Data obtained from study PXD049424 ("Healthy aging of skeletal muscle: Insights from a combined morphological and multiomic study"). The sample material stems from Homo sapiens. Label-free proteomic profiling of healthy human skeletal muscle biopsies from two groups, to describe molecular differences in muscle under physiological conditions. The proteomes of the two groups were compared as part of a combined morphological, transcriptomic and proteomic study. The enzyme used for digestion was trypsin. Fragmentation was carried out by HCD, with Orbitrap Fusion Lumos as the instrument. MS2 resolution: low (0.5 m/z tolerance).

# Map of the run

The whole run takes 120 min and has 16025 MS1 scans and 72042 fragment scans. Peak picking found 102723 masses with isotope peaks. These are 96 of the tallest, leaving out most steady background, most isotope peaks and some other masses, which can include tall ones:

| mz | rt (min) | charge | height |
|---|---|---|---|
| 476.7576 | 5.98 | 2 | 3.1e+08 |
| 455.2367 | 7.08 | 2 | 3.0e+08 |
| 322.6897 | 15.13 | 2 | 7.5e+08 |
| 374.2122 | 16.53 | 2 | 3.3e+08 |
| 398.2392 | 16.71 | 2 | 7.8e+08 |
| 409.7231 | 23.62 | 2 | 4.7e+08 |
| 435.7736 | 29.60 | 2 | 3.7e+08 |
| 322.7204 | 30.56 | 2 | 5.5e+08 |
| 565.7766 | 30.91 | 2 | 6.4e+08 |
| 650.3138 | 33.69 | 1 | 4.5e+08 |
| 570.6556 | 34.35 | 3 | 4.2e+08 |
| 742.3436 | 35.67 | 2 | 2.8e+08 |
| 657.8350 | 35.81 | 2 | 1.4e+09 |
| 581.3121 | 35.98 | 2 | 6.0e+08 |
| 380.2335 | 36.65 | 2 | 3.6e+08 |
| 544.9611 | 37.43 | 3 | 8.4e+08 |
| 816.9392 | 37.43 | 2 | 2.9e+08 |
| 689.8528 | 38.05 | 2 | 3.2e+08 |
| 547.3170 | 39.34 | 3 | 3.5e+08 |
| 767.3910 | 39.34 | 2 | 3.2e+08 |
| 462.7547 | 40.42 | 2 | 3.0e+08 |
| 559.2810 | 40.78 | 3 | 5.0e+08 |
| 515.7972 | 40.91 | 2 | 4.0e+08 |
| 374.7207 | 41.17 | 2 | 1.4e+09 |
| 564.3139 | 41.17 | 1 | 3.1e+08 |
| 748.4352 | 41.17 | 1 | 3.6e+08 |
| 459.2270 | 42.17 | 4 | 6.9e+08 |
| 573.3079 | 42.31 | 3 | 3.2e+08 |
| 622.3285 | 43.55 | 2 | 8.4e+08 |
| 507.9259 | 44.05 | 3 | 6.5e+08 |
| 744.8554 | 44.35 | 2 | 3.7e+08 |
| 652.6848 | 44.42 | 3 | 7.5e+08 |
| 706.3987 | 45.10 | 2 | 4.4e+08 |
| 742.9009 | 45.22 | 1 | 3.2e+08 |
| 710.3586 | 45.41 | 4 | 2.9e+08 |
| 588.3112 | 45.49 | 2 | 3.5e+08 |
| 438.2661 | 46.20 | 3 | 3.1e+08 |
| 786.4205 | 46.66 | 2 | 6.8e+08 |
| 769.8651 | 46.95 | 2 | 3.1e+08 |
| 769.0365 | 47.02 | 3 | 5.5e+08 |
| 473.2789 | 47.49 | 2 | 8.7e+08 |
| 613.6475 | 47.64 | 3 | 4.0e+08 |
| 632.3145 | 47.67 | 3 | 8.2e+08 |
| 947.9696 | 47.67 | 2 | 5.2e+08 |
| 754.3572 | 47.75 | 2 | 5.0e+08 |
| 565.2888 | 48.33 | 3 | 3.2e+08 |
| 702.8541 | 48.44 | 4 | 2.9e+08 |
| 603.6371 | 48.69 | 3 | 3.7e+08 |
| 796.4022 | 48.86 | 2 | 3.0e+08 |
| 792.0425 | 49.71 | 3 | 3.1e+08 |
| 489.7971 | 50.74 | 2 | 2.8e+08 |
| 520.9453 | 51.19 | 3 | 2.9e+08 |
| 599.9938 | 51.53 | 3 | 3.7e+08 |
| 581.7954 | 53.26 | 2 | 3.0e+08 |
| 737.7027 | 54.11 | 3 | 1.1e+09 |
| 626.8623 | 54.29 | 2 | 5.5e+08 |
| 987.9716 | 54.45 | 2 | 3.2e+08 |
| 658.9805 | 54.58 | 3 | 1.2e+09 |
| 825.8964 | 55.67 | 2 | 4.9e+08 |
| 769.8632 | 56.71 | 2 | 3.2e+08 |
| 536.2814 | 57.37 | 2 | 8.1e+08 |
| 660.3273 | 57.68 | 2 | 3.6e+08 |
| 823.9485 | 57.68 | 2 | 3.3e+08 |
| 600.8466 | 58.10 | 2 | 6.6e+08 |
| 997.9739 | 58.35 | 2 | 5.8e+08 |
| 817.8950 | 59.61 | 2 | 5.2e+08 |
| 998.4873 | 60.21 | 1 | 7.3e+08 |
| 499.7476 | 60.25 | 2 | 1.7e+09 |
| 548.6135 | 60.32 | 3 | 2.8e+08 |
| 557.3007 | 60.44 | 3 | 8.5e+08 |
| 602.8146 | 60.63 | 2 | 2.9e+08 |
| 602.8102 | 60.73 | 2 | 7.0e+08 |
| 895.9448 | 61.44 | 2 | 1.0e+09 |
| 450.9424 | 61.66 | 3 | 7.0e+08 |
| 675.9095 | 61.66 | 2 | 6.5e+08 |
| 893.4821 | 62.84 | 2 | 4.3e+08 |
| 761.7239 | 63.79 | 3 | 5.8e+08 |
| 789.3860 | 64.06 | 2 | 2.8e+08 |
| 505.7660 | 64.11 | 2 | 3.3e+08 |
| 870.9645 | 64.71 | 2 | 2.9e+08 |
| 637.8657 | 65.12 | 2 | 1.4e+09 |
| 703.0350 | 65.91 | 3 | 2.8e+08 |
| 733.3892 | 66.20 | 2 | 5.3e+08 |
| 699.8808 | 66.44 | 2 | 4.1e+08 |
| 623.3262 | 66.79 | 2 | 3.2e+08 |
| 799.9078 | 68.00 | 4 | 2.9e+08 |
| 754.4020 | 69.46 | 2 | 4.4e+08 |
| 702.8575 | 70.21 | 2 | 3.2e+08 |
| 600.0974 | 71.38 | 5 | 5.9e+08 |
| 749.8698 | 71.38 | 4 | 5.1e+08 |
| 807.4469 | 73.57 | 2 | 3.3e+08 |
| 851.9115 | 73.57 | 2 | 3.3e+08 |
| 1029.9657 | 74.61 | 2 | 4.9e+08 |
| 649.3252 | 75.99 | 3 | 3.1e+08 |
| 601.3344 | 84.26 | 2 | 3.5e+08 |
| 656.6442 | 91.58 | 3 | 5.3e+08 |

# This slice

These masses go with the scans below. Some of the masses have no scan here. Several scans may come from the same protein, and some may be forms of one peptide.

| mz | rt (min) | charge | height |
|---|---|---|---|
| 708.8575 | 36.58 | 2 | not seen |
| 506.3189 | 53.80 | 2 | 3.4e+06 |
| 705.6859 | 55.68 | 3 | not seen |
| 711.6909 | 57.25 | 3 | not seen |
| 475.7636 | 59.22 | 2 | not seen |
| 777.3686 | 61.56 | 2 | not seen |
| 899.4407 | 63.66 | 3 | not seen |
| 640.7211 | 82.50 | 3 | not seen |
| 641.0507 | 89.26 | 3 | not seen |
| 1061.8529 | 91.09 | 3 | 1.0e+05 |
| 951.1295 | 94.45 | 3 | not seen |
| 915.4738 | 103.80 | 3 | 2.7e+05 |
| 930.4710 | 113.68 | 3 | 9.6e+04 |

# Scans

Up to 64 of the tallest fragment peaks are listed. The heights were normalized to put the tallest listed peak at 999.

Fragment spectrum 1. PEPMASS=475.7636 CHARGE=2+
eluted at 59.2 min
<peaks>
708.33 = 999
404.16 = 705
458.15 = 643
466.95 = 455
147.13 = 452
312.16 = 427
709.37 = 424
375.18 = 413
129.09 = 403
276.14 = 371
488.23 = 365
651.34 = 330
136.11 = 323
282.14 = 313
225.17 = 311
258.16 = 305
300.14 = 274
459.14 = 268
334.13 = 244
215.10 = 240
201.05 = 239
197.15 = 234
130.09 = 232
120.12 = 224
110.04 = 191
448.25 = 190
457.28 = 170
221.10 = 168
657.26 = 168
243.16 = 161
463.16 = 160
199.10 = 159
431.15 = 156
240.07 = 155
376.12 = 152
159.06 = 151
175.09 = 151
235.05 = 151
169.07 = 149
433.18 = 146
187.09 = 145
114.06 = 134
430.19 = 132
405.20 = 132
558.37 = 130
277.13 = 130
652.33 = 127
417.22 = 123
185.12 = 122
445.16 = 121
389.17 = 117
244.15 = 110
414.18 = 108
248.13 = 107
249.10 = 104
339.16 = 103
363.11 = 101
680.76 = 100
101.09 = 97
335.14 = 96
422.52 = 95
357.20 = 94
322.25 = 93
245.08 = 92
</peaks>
Peak identities:
147.13  y1 +K
276.14  y2 +E
375.18  y3 +V
488.23  y4 +I
651.34  y5 +Y
708.33  y6 +G
243.16  b2 +[Formyl]-LT
300.14  b3 +G
463.16  b4 +Y
129.09  y1-H2O
357.20  y3-H2O
225.17  b2-H2O
282.14  b3-H2O
445.16  b4-H2O
114.06  a1
215.10  a2
466.95  prec-H2O(2+)
136.11  Y immonium
376.12  y3 13C
652.33  y5 13C
709.37  y6 13C
Likeliest peptide: [Formyl]-LTGYIVEK (prob. 0.85)
Protein: Titin (TTN, Q8WZ42)

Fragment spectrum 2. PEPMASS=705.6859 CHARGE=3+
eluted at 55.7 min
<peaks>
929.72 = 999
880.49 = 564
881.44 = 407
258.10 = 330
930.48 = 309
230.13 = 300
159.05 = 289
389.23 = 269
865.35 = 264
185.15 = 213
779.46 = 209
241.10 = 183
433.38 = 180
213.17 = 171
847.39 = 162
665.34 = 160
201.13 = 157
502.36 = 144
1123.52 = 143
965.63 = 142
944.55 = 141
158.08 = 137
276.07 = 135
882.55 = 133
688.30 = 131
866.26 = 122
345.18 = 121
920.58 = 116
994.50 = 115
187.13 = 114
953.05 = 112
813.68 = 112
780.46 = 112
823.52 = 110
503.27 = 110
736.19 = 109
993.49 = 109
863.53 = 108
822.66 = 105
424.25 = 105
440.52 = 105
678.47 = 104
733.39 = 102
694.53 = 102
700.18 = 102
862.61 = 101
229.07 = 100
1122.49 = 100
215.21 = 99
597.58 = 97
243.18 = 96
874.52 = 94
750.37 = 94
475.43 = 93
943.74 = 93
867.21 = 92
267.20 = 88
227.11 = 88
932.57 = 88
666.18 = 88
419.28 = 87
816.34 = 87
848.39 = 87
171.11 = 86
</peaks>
Peak identities:
276.07  y2 +EK
389.23  y3 +L
502.36  y4 +I
665.34  y5 +Y
779.46  y6 +N
880.49  y7 +T
993.49  y8 +I
929.72  y17(2+)
258.10  b2 +WA
1122.49  b11
230.13  a2
424.25  a4
920.58  b17(2+) or y17-H2O(2+)
159.05  W immonium
666.18  y5 13C
780.46  y6 13C
881.44  y7 13C
Likeliest peptide: WAPPKDDGGSE[Dehydrated]ITNYILEK (prob. 0.55) / WAPPKDD[Dehydrated]GGSEITNYILEK (prob. 0.10) / WAPPKDDGGS[Dehydrated]EITNYILEK (prob. 0.10) / WAPPKDDGGSEIT[Dehydrated]NYILEK (prob. 0.05)
Protein: Titin (TTN, Q8WZ42), if the peptide is right

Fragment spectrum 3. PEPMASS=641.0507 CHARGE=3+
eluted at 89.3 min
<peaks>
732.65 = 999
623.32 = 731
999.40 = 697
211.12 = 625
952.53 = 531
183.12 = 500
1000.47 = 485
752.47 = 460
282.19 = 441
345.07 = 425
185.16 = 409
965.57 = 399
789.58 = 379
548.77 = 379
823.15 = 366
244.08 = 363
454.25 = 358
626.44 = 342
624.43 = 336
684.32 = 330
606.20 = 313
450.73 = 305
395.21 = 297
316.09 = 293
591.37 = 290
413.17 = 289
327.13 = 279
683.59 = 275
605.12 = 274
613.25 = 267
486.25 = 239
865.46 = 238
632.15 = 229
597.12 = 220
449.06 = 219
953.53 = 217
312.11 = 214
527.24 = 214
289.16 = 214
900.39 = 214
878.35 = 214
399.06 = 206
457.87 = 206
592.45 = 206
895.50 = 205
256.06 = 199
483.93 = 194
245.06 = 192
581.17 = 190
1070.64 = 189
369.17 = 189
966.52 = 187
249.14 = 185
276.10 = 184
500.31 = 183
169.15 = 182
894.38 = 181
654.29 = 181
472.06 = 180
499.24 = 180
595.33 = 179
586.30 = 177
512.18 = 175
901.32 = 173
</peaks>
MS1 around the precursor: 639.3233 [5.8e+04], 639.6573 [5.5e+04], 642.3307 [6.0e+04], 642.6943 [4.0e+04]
Peak identities:
454.25  y4
752.47  y7 +LGK
865.46  y8 +I
952.53  y9 +S
626.44  y12(2+) +N[Deamidated]AI
732.65  y14(2+) +VL
345.07  b4
244.08  y2 or b3
953.53  y9 13C
Likeliest peptide: AGDTIVLN[Deamidated]AISILGKPLPK (prob. 0.85)
Protein: Titin (TTN, Q8WZ42)

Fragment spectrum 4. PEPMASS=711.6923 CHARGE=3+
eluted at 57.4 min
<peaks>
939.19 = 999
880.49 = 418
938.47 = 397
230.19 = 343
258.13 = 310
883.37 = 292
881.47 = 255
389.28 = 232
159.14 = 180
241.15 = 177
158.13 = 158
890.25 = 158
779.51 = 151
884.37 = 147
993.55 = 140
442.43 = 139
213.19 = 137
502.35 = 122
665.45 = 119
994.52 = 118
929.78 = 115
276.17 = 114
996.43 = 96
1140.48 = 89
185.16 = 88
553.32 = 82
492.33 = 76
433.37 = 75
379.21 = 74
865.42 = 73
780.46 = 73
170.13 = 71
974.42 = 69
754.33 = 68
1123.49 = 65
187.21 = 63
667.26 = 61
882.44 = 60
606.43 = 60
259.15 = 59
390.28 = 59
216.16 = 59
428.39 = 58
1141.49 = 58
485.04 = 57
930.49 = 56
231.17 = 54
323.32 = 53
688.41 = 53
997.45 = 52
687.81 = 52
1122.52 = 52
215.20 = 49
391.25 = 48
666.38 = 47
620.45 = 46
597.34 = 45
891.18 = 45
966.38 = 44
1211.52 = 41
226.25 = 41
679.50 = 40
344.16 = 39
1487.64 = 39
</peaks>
Peak identities:
276.17  y2 +EK
389.28  y3 +L
502.35  y4 +I
665.45  y5 +Y
779.51  y6 +N
880.49  y7 +T
993.55  y8 +I
890.25  y16(2+)
938.47  y17(2+) +P
258.13  b2 +WA
1140.48  b11
241.15  b2-NH3
1123.49  b11-NH3
230.19  a2
929.78  b17(2+) or y17-H2O(2+)
159.14  W immonium
666.38  y5 13C
780.46  y6 13C
881.47  y7 13C
1141.49  b11 13C
Likeliest peptide: WAPPKDDGGSEITNYILEK (prob. 0.90)
Protein: Titin (TTN, Q8WZ42)

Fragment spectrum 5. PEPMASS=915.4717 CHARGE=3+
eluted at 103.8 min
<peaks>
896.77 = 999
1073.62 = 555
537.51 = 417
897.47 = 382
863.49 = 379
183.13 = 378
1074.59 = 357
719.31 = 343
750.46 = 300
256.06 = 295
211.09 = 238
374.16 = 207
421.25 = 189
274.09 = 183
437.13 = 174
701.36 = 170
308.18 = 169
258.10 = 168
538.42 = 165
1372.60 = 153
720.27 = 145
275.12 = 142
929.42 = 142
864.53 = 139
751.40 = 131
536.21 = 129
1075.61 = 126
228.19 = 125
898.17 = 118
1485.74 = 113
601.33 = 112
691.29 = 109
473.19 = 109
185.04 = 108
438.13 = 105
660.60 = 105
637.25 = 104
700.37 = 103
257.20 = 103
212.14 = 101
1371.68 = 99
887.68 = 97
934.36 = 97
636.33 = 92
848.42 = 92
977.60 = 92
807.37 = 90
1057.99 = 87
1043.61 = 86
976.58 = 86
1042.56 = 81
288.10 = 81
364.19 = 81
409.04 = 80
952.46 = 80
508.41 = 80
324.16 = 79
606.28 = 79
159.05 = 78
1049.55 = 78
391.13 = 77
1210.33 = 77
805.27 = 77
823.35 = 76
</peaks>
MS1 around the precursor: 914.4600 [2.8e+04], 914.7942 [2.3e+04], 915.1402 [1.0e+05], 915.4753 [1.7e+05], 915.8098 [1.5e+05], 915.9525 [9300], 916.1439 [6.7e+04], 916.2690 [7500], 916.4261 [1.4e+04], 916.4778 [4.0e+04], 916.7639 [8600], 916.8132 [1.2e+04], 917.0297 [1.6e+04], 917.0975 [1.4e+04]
Peak identities: nothing assigned
Likeliest peptide: unidentified

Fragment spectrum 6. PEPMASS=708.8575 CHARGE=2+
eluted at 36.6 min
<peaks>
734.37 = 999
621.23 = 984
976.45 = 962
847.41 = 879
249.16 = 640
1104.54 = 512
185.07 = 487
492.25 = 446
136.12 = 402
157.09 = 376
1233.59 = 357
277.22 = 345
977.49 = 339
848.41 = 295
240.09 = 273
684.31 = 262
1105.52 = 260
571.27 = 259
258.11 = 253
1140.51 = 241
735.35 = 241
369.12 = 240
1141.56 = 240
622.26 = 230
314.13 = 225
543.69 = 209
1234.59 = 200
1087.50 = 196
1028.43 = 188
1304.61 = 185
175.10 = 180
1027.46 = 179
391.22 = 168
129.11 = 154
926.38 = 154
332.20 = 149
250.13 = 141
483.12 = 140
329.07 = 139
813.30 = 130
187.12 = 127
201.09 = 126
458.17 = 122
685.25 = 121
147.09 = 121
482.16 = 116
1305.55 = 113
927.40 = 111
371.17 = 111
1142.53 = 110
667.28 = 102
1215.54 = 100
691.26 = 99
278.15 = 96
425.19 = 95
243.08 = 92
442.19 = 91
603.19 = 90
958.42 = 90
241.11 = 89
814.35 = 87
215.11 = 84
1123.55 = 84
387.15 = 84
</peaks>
Peak identities:
147.09  y1 +K
332.20  y3 +GK
483.12  y4 +C[Trioxidation]
684.31  y6 +NS
813.30  y7 +E
926.38  y8 +L
1027.46  y9 +T
1140.51  y10 +L
277.22  b2 +YI
847.41  b7
129.11  y1-H2O
258.11  y2-NH3
314.13  y3-H2O
667.28  y6-NH3
1123.55  y10-NH3
249.16  a2
685.25  y6 13C
814.35  y7 13C
848.41  b7 13C
927.40  y8 13C
Likeliest peptide: YILTLENSC[Trioxidation]GKK (prob. 0.90)
Protein: Titin (TTN, Q8WZ42)

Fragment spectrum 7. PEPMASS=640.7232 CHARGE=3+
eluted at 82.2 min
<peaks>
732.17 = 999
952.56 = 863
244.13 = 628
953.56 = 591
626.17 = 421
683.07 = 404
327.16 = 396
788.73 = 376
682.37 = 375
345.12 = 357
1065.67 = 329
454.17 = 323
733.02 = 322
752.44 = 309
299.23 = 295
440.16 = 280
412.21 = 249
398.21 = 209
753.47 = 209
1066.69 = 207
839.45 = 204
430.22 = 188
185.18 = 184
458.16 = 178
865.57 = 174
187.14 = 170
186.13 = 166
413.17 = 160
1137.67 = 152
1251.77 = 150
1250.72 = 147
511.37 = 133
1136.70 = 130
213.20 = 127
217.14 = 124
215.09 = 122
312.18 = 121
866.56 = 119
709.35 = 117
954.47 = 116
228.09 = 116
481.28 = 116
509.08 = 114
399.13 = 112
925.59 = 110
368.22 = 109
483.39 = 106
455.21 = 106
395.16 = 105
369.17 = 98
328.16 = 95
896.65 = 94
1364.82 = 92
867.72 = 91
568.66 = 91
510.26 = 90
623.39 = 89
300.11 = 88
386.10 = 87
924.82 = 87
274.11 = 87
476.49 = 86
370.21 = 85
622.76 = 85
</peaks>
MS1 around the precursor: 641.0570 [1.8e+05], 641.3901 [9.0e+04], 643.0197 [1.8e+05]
Against scan 3, the neutral mass is about 0.98 Da lighter. Shared peaks include scan 3's b4, y4, y7, y8, y9, y12(2+) and y14(2+).
Peak identities:
244.13  y2 +PK
454.17  y4 +PL
752.44  y7 +LGK
865.57  y8 +I
952.56  y9 +S
1065.67  y10 +I
1136.70  y11 +A
1250.72  y12 +N
626.17  y12(2+)
682.37  y13(2+) +L
732.17  y14(2+) +V
788.73  y15(2+) +I
896.65  y17(2+) +DT
345.12  b4
458.16  b5 +I
440.16  b5-H2O
430.22  a5
839.45  b17(2+) or y16(2+)
455.21  y4 13C
866.56  y8 13C
953.56  y9 13C
1066.69  y10 13C
Likeliest peptide: AGDTIVLNAISILGKPLPK (prob. 0.99)
Protein: Titin (TTN, Q8WZ42)

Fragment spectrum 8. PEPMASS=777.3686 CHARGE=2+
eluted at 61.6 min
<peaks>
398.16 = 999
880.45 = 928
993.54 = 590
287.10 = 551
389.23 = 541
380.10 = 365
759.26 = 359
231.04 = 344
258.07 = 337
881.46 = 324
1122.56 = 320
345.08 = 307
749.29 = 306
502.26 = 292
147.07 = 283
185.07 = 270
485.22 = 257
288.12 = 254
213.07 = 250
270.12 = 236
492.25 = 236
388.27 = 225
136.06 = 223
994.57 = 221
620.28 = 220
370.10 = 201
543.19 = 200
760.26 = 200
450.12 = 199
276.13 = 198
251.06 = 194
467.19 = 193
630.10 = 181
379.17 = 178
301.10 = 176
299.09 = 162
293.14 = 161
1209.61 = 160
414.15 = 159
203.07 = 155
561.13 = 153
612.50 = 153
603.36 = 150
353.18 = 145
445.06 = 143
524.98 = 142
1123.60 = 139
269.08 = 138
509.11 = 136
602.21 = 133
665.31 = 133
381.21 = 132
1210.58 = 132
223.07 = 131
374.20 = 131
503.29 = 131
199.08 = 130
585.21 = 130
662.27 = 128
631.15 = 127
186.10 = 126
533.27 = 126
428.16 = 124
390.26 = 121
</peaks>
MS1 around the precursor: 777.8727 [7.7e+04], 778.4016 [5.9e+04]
Relative to scan 4, the neutral mass is about 579.33 Da lighter. Shared peaks include that scan's y2, y3, y4, y5, y7 and y8. Moved by the same mass: scan 4's b11 to 561.13 (b6 here).
Peak identities:
147.07  y1 +K
276.13  y2 +E
389.23  y3 +L
502.26  y4 +I
665.31  y5 +Y
880.45  y7 +TN
993.54  y8 +I
1122.56  y9 +E
1209.61  y10 +S
231.04  b2 +DD
345.08  b4 +GG
561.13  b6 +SE
213.07  b2-H2O
270.12  b3-H2O
414.15  b5-H2O
543.19  b6-H2O
203.07  a2
136.06  Y immonium
390.26  y3 13C
503.29  y4 13C
881.46  y7 13C
994.57  y8 13C
1123.60  y9 13C
1210.58  y10 13C
Likeliest peptide: DDGGSEITNYILEK (prob. 0.99)
Protein: Titin (TTN, Q8WZ42)

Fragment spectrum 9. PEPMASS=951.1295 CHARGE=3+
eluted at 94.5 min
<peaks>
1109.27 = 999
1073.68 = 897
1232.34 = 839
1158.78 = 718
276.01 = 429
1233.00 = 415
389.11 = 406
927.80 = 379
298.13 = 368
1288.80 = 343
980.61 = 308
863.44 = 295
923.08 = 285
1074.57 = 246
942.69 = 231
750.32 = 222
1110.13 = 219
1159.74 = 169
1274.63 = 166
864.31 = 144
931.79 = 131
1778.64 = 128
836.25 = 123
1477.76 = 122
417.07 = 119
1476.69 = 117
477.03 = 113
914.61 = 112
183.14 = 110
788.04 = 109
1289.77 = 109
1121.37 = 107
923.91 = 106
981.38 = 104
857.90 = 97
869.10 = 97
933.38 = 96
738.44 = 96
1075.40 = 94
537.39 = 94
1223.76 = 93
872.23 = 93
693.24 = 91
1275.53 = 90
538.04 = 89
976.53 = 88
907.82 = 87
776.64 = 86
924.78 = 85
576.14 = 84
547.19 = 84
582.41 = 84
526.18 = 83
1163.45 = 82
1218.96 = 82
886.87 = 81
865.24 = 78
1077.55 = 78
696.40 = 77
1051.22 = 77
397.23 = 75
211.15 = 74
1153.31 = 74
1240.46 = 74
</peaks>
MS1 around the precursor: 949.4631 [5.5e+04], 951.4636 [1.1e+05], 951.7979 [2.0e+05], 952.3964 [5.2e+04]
Peak identities:
417.07  y3 +IER
693.24  y5 +YL
750.32  y6 +G
863.44  y7 +I
976.53  y8 +I
537.39  y9(2+) +P
1274.63  y12 +GGS
1476.69  y14 +SD
923.08  y17(2+) +RPD
980.61  y18(2+) +D
1109.27  y20(2+) +AW
1158.78  y21(2+) +V
1232.34  y22(2+) +F
1288.80  y23(2+) +I
276.01  b2 +DC[Carbamidomethyl]
389.11  b3 +I
1163.45  b9
582.41  b9(2+)
1778.64  b16
1051.22  b19(2+) +PII
1073.68  y19(2+) or y9
864.31  y7 13C
1275.53  y12 13C
1477.76  y14 13C
Likeliest peptide: DC[Carbamidomethyl]IFVAWDRPDSDGGSPIIGYLIER (prob. 0.99)
Protein: Titin (TTN, Q8WZ42)

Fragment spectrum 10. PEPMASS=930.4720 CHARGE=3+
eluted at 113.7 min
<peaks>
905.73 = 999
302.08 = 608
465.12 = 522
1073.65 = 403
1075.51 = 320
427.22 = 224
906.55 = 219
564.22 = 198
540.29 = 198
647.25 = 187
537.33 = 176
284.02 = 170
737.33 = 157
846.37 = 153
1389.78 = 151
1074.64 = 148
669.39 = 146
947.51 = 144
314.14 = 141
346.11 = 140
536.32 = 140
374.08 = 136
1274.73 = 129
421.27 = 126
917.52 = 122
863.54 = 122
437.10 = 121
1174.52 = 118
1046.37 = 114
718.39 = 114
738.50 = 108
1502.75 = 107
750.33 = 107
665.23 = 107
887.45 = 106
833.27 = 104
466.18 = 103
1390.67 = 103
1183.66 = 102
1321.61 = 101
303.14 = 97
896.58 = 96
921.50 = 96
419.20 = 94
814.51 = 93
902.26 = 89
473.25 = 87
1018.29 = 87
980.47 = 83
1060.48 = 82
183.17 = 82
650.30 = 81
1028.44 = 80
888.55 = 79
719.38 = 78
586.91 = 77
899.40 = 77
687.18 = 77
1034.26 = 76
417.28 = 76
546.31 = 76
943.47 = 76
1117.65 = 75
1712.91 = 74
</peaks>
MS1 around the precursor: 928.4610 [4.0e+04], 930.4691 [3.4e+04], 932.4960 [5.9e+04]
Peak identities:
374.08  y3 +VQK
473.25  y4 +V
750.33  y6 +NY
863.54  y7 +I
1073.65  y9 +PI
537.33  y9(2+)
1274.73  y12 +GGS
1389.78  y13 +D
1502.75  y14 +I
1712.91  y16 +PI
905.73  y17(2+) +P
302.08  b3 +[Formyl]-DSA
465.12  b4 +Y
564.22  b5 +V
665.23  b6 +T
980.47  b8 +WE
1174.52  b10 +PP
846.37  y7-NH3
896.58  y17-H2O(2+)
284.02  b3-H2O
546.31  b5-H2O
647.25  b6-H2O
833.27  b7-H2O
466.18  b4 13C
1074.64  y9 13C
1390.67  y13 13C
Likeliest peptide: [Formyl]-DSAYVTWEPPIIDGGSPIINYVVQK (prob. 0.80) / DS[Formyl]AYVTWEPPIIDGGSPIINYVVQK (prob. 0.05)
Protein: Titin (TTN, Q8WZ42)

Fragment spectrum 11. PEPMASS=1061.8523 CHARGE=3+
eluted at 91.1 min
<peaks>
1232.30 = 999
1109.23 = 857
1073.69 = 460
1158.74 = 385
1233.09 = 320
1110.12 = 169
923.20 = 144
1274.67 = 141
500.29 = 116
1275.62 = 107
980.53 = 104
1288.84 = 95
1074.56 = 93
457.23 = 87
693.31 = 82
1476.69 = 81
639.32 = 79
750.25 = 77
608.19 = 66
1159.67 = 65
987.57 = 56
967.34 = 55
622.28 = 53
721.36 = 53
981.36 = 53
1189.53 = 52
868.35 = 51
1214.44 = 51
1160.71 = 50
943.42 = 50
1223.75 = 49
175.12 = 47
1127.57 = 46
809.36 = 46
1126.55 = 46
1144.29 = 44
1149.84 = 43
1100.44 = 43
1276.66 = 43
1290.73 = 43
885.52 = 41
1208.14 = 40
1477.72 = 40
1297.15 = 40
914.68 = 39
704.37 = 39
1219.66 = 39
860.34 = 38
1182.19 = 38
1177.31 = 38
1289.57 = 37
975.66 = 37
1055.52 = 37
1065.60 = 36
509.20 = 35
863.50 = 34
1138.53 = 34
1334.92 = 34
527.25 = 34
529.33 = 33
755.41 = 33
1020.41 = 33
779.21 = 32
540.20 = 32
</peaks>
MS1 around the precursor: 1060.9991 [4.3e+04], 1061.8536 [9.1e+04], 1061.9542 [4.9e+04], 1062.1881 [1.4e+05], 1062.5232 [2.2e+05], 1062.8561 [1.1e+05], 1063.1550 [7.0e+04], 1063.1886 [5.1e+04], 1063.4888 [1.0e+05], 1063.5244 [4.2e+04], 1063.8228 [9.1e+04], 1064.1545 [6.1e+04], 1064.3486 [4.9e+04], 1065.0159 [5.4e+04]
Relative to scan 9, the neutral mass is about 332.17 Da heavier. Shared peaks include scan 9's y7, y12, y14, y18(2+), y20(2+), y21(2+), y22(2+) and y23(2+). Moved by the same mass: that scan's b2 to 608.19 (b5 here), b3 to 721.36 (b6 here).
Peak identities:
175.12  y1 +R
693.31  y5
750.25  y6 +G
863.50  y7 +I
1274.67  y12
1476.69  y14 +SD
980.53  y18(2+)
1109.23  y20(2+) +AW
1158.74  y21(2+) +V
1232.30  y22(2+) +F
1288.84  y23(2+) +I
457.23  b4
608.19  b5 +C[Trioxidation]
721.36  b6 +I
868.35  b7 +F
967.34  b8 +V
1020.41  b9-H2O
923.20  y17(2+) or b25(3+)
1073.69  y9 or y19(2+)
1275.62  y12 13C
Likeliest peptide: VNKDC[Trioxidation]IFVAWDRPDSDGGSPIIGYLIER (prob. 0.85)
Protein: Titin (TTN, Q8WZ42)

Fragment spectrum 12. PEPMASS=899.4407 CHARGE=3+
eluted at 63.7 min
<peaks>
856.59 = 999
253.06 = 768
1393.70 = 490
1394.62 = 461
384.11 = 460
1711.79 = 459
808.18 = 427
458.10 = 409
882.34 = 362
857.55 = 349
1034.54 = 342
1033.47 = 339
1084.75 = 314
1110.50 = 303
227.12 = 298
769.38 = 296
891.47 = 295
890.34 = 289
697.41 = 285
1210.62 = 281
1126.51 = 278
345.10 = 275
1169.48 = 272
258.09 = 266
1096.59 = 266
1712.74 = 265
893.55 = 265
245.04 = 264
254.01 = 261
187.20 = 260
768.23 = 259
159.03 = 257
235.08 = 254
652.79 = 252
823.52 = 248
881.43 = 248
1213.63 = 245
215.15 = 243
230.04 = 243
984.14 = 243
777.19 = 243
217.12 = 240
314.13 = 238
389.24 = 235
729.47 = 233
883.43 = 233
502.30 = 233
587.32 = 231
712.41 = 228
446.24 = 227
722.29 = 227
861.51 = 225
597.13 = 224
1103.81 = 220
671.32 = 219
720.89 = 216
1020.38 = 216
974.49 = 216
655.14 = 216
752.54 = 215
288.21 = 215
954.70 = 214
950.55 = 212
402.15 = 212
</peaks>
Peak identities:
389.24  y3 +LEK
502.30  y4 +L
722.29  y6 +GY
1033.47  y9 +PIT
808.18  y16(2+)
1711.79  y17 +P
856.59  y17(2+)
253.06  b2 +DH
384.11  b3 +M
671.32  b6 +TVS
769.38  b14(2+)
258.09  y2-H2O
1213.63  y23-H2O(2+)
235.08  b2-H2O
823.52  y7 or b16-H2O(2+)
893.55  prec-H2O(3+)
159.03  W immonium
1712.74  y17 13C
Likeliest peptide: DHMTVSWKPPADDGGS[Dehydrated]PITGYLLEK (prob. 0.40) / DHMTVSWKPPADD[Dehydrated]GGSPITGYLLEK (prob. 0.25) / DHMTVSWKPPAD[Dehydrated]DGGSPITGYLLEK (prob. 0.25)
Protein: Titin (TTN, Q8WZ42)

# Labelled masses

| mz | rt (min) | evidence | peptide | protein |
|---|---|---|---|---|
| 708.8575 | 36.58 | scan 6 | YILTLENSC[Trioxidation]GKK | TTN |
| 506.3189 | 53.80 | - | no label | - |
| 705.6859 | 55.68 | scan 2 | WAPPKDDGGSE[Dehydrated]ITNYILEK (uncertain) | TTN, if the peptide is right |
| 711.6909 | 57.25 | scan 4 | WAPPKDDGGSEITNYILEK | TTN |
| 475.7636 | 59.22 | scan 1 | [Formyl]-LTGYIVEK | TTN |
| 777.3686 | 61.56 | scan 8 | DDGGSEITNYILEK | TTN |
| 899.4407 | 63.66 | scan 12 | DHMTVSWKPPADDGGS[Dehydrated]PITGYLLEK (site uncertain) | TTN |
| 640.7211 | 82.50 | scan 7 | AGDTIVLNAISILGKPLPK | TTN |
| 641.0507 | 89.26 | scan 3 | AGDTIVLN[Deamidated]AISILGKPLPK | TTN |
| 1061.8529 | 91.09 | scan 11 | VNKDC[Trioxidation]IFVAWDRPDSDGGSPIIGYLIER | TTN |
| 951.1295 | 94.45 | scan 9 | DC[Carbamidomethyl]IFVAWDRPDSDGGSPIIGYLIER | TTN |
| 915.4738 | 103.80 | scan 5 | no label | - |
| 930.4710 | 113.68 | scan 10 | [Formyl]-DSAYVTWEPPIIDGGSPIINYVVQK (site uncertain) | TTN |

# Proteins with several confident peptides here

- Scans 1, 3, 4, 6, 7, 8, 9, 10, 11 and 12: 9 peptides of Titin (TTN, Q8WZ42). These scans cover residues 20030-20057, 20429-20453, 20691-20702, 20728-20752, 21024-21042, 21232-21239 and 21319-21337 of its 34350 residues. Scan 2 may belong here too.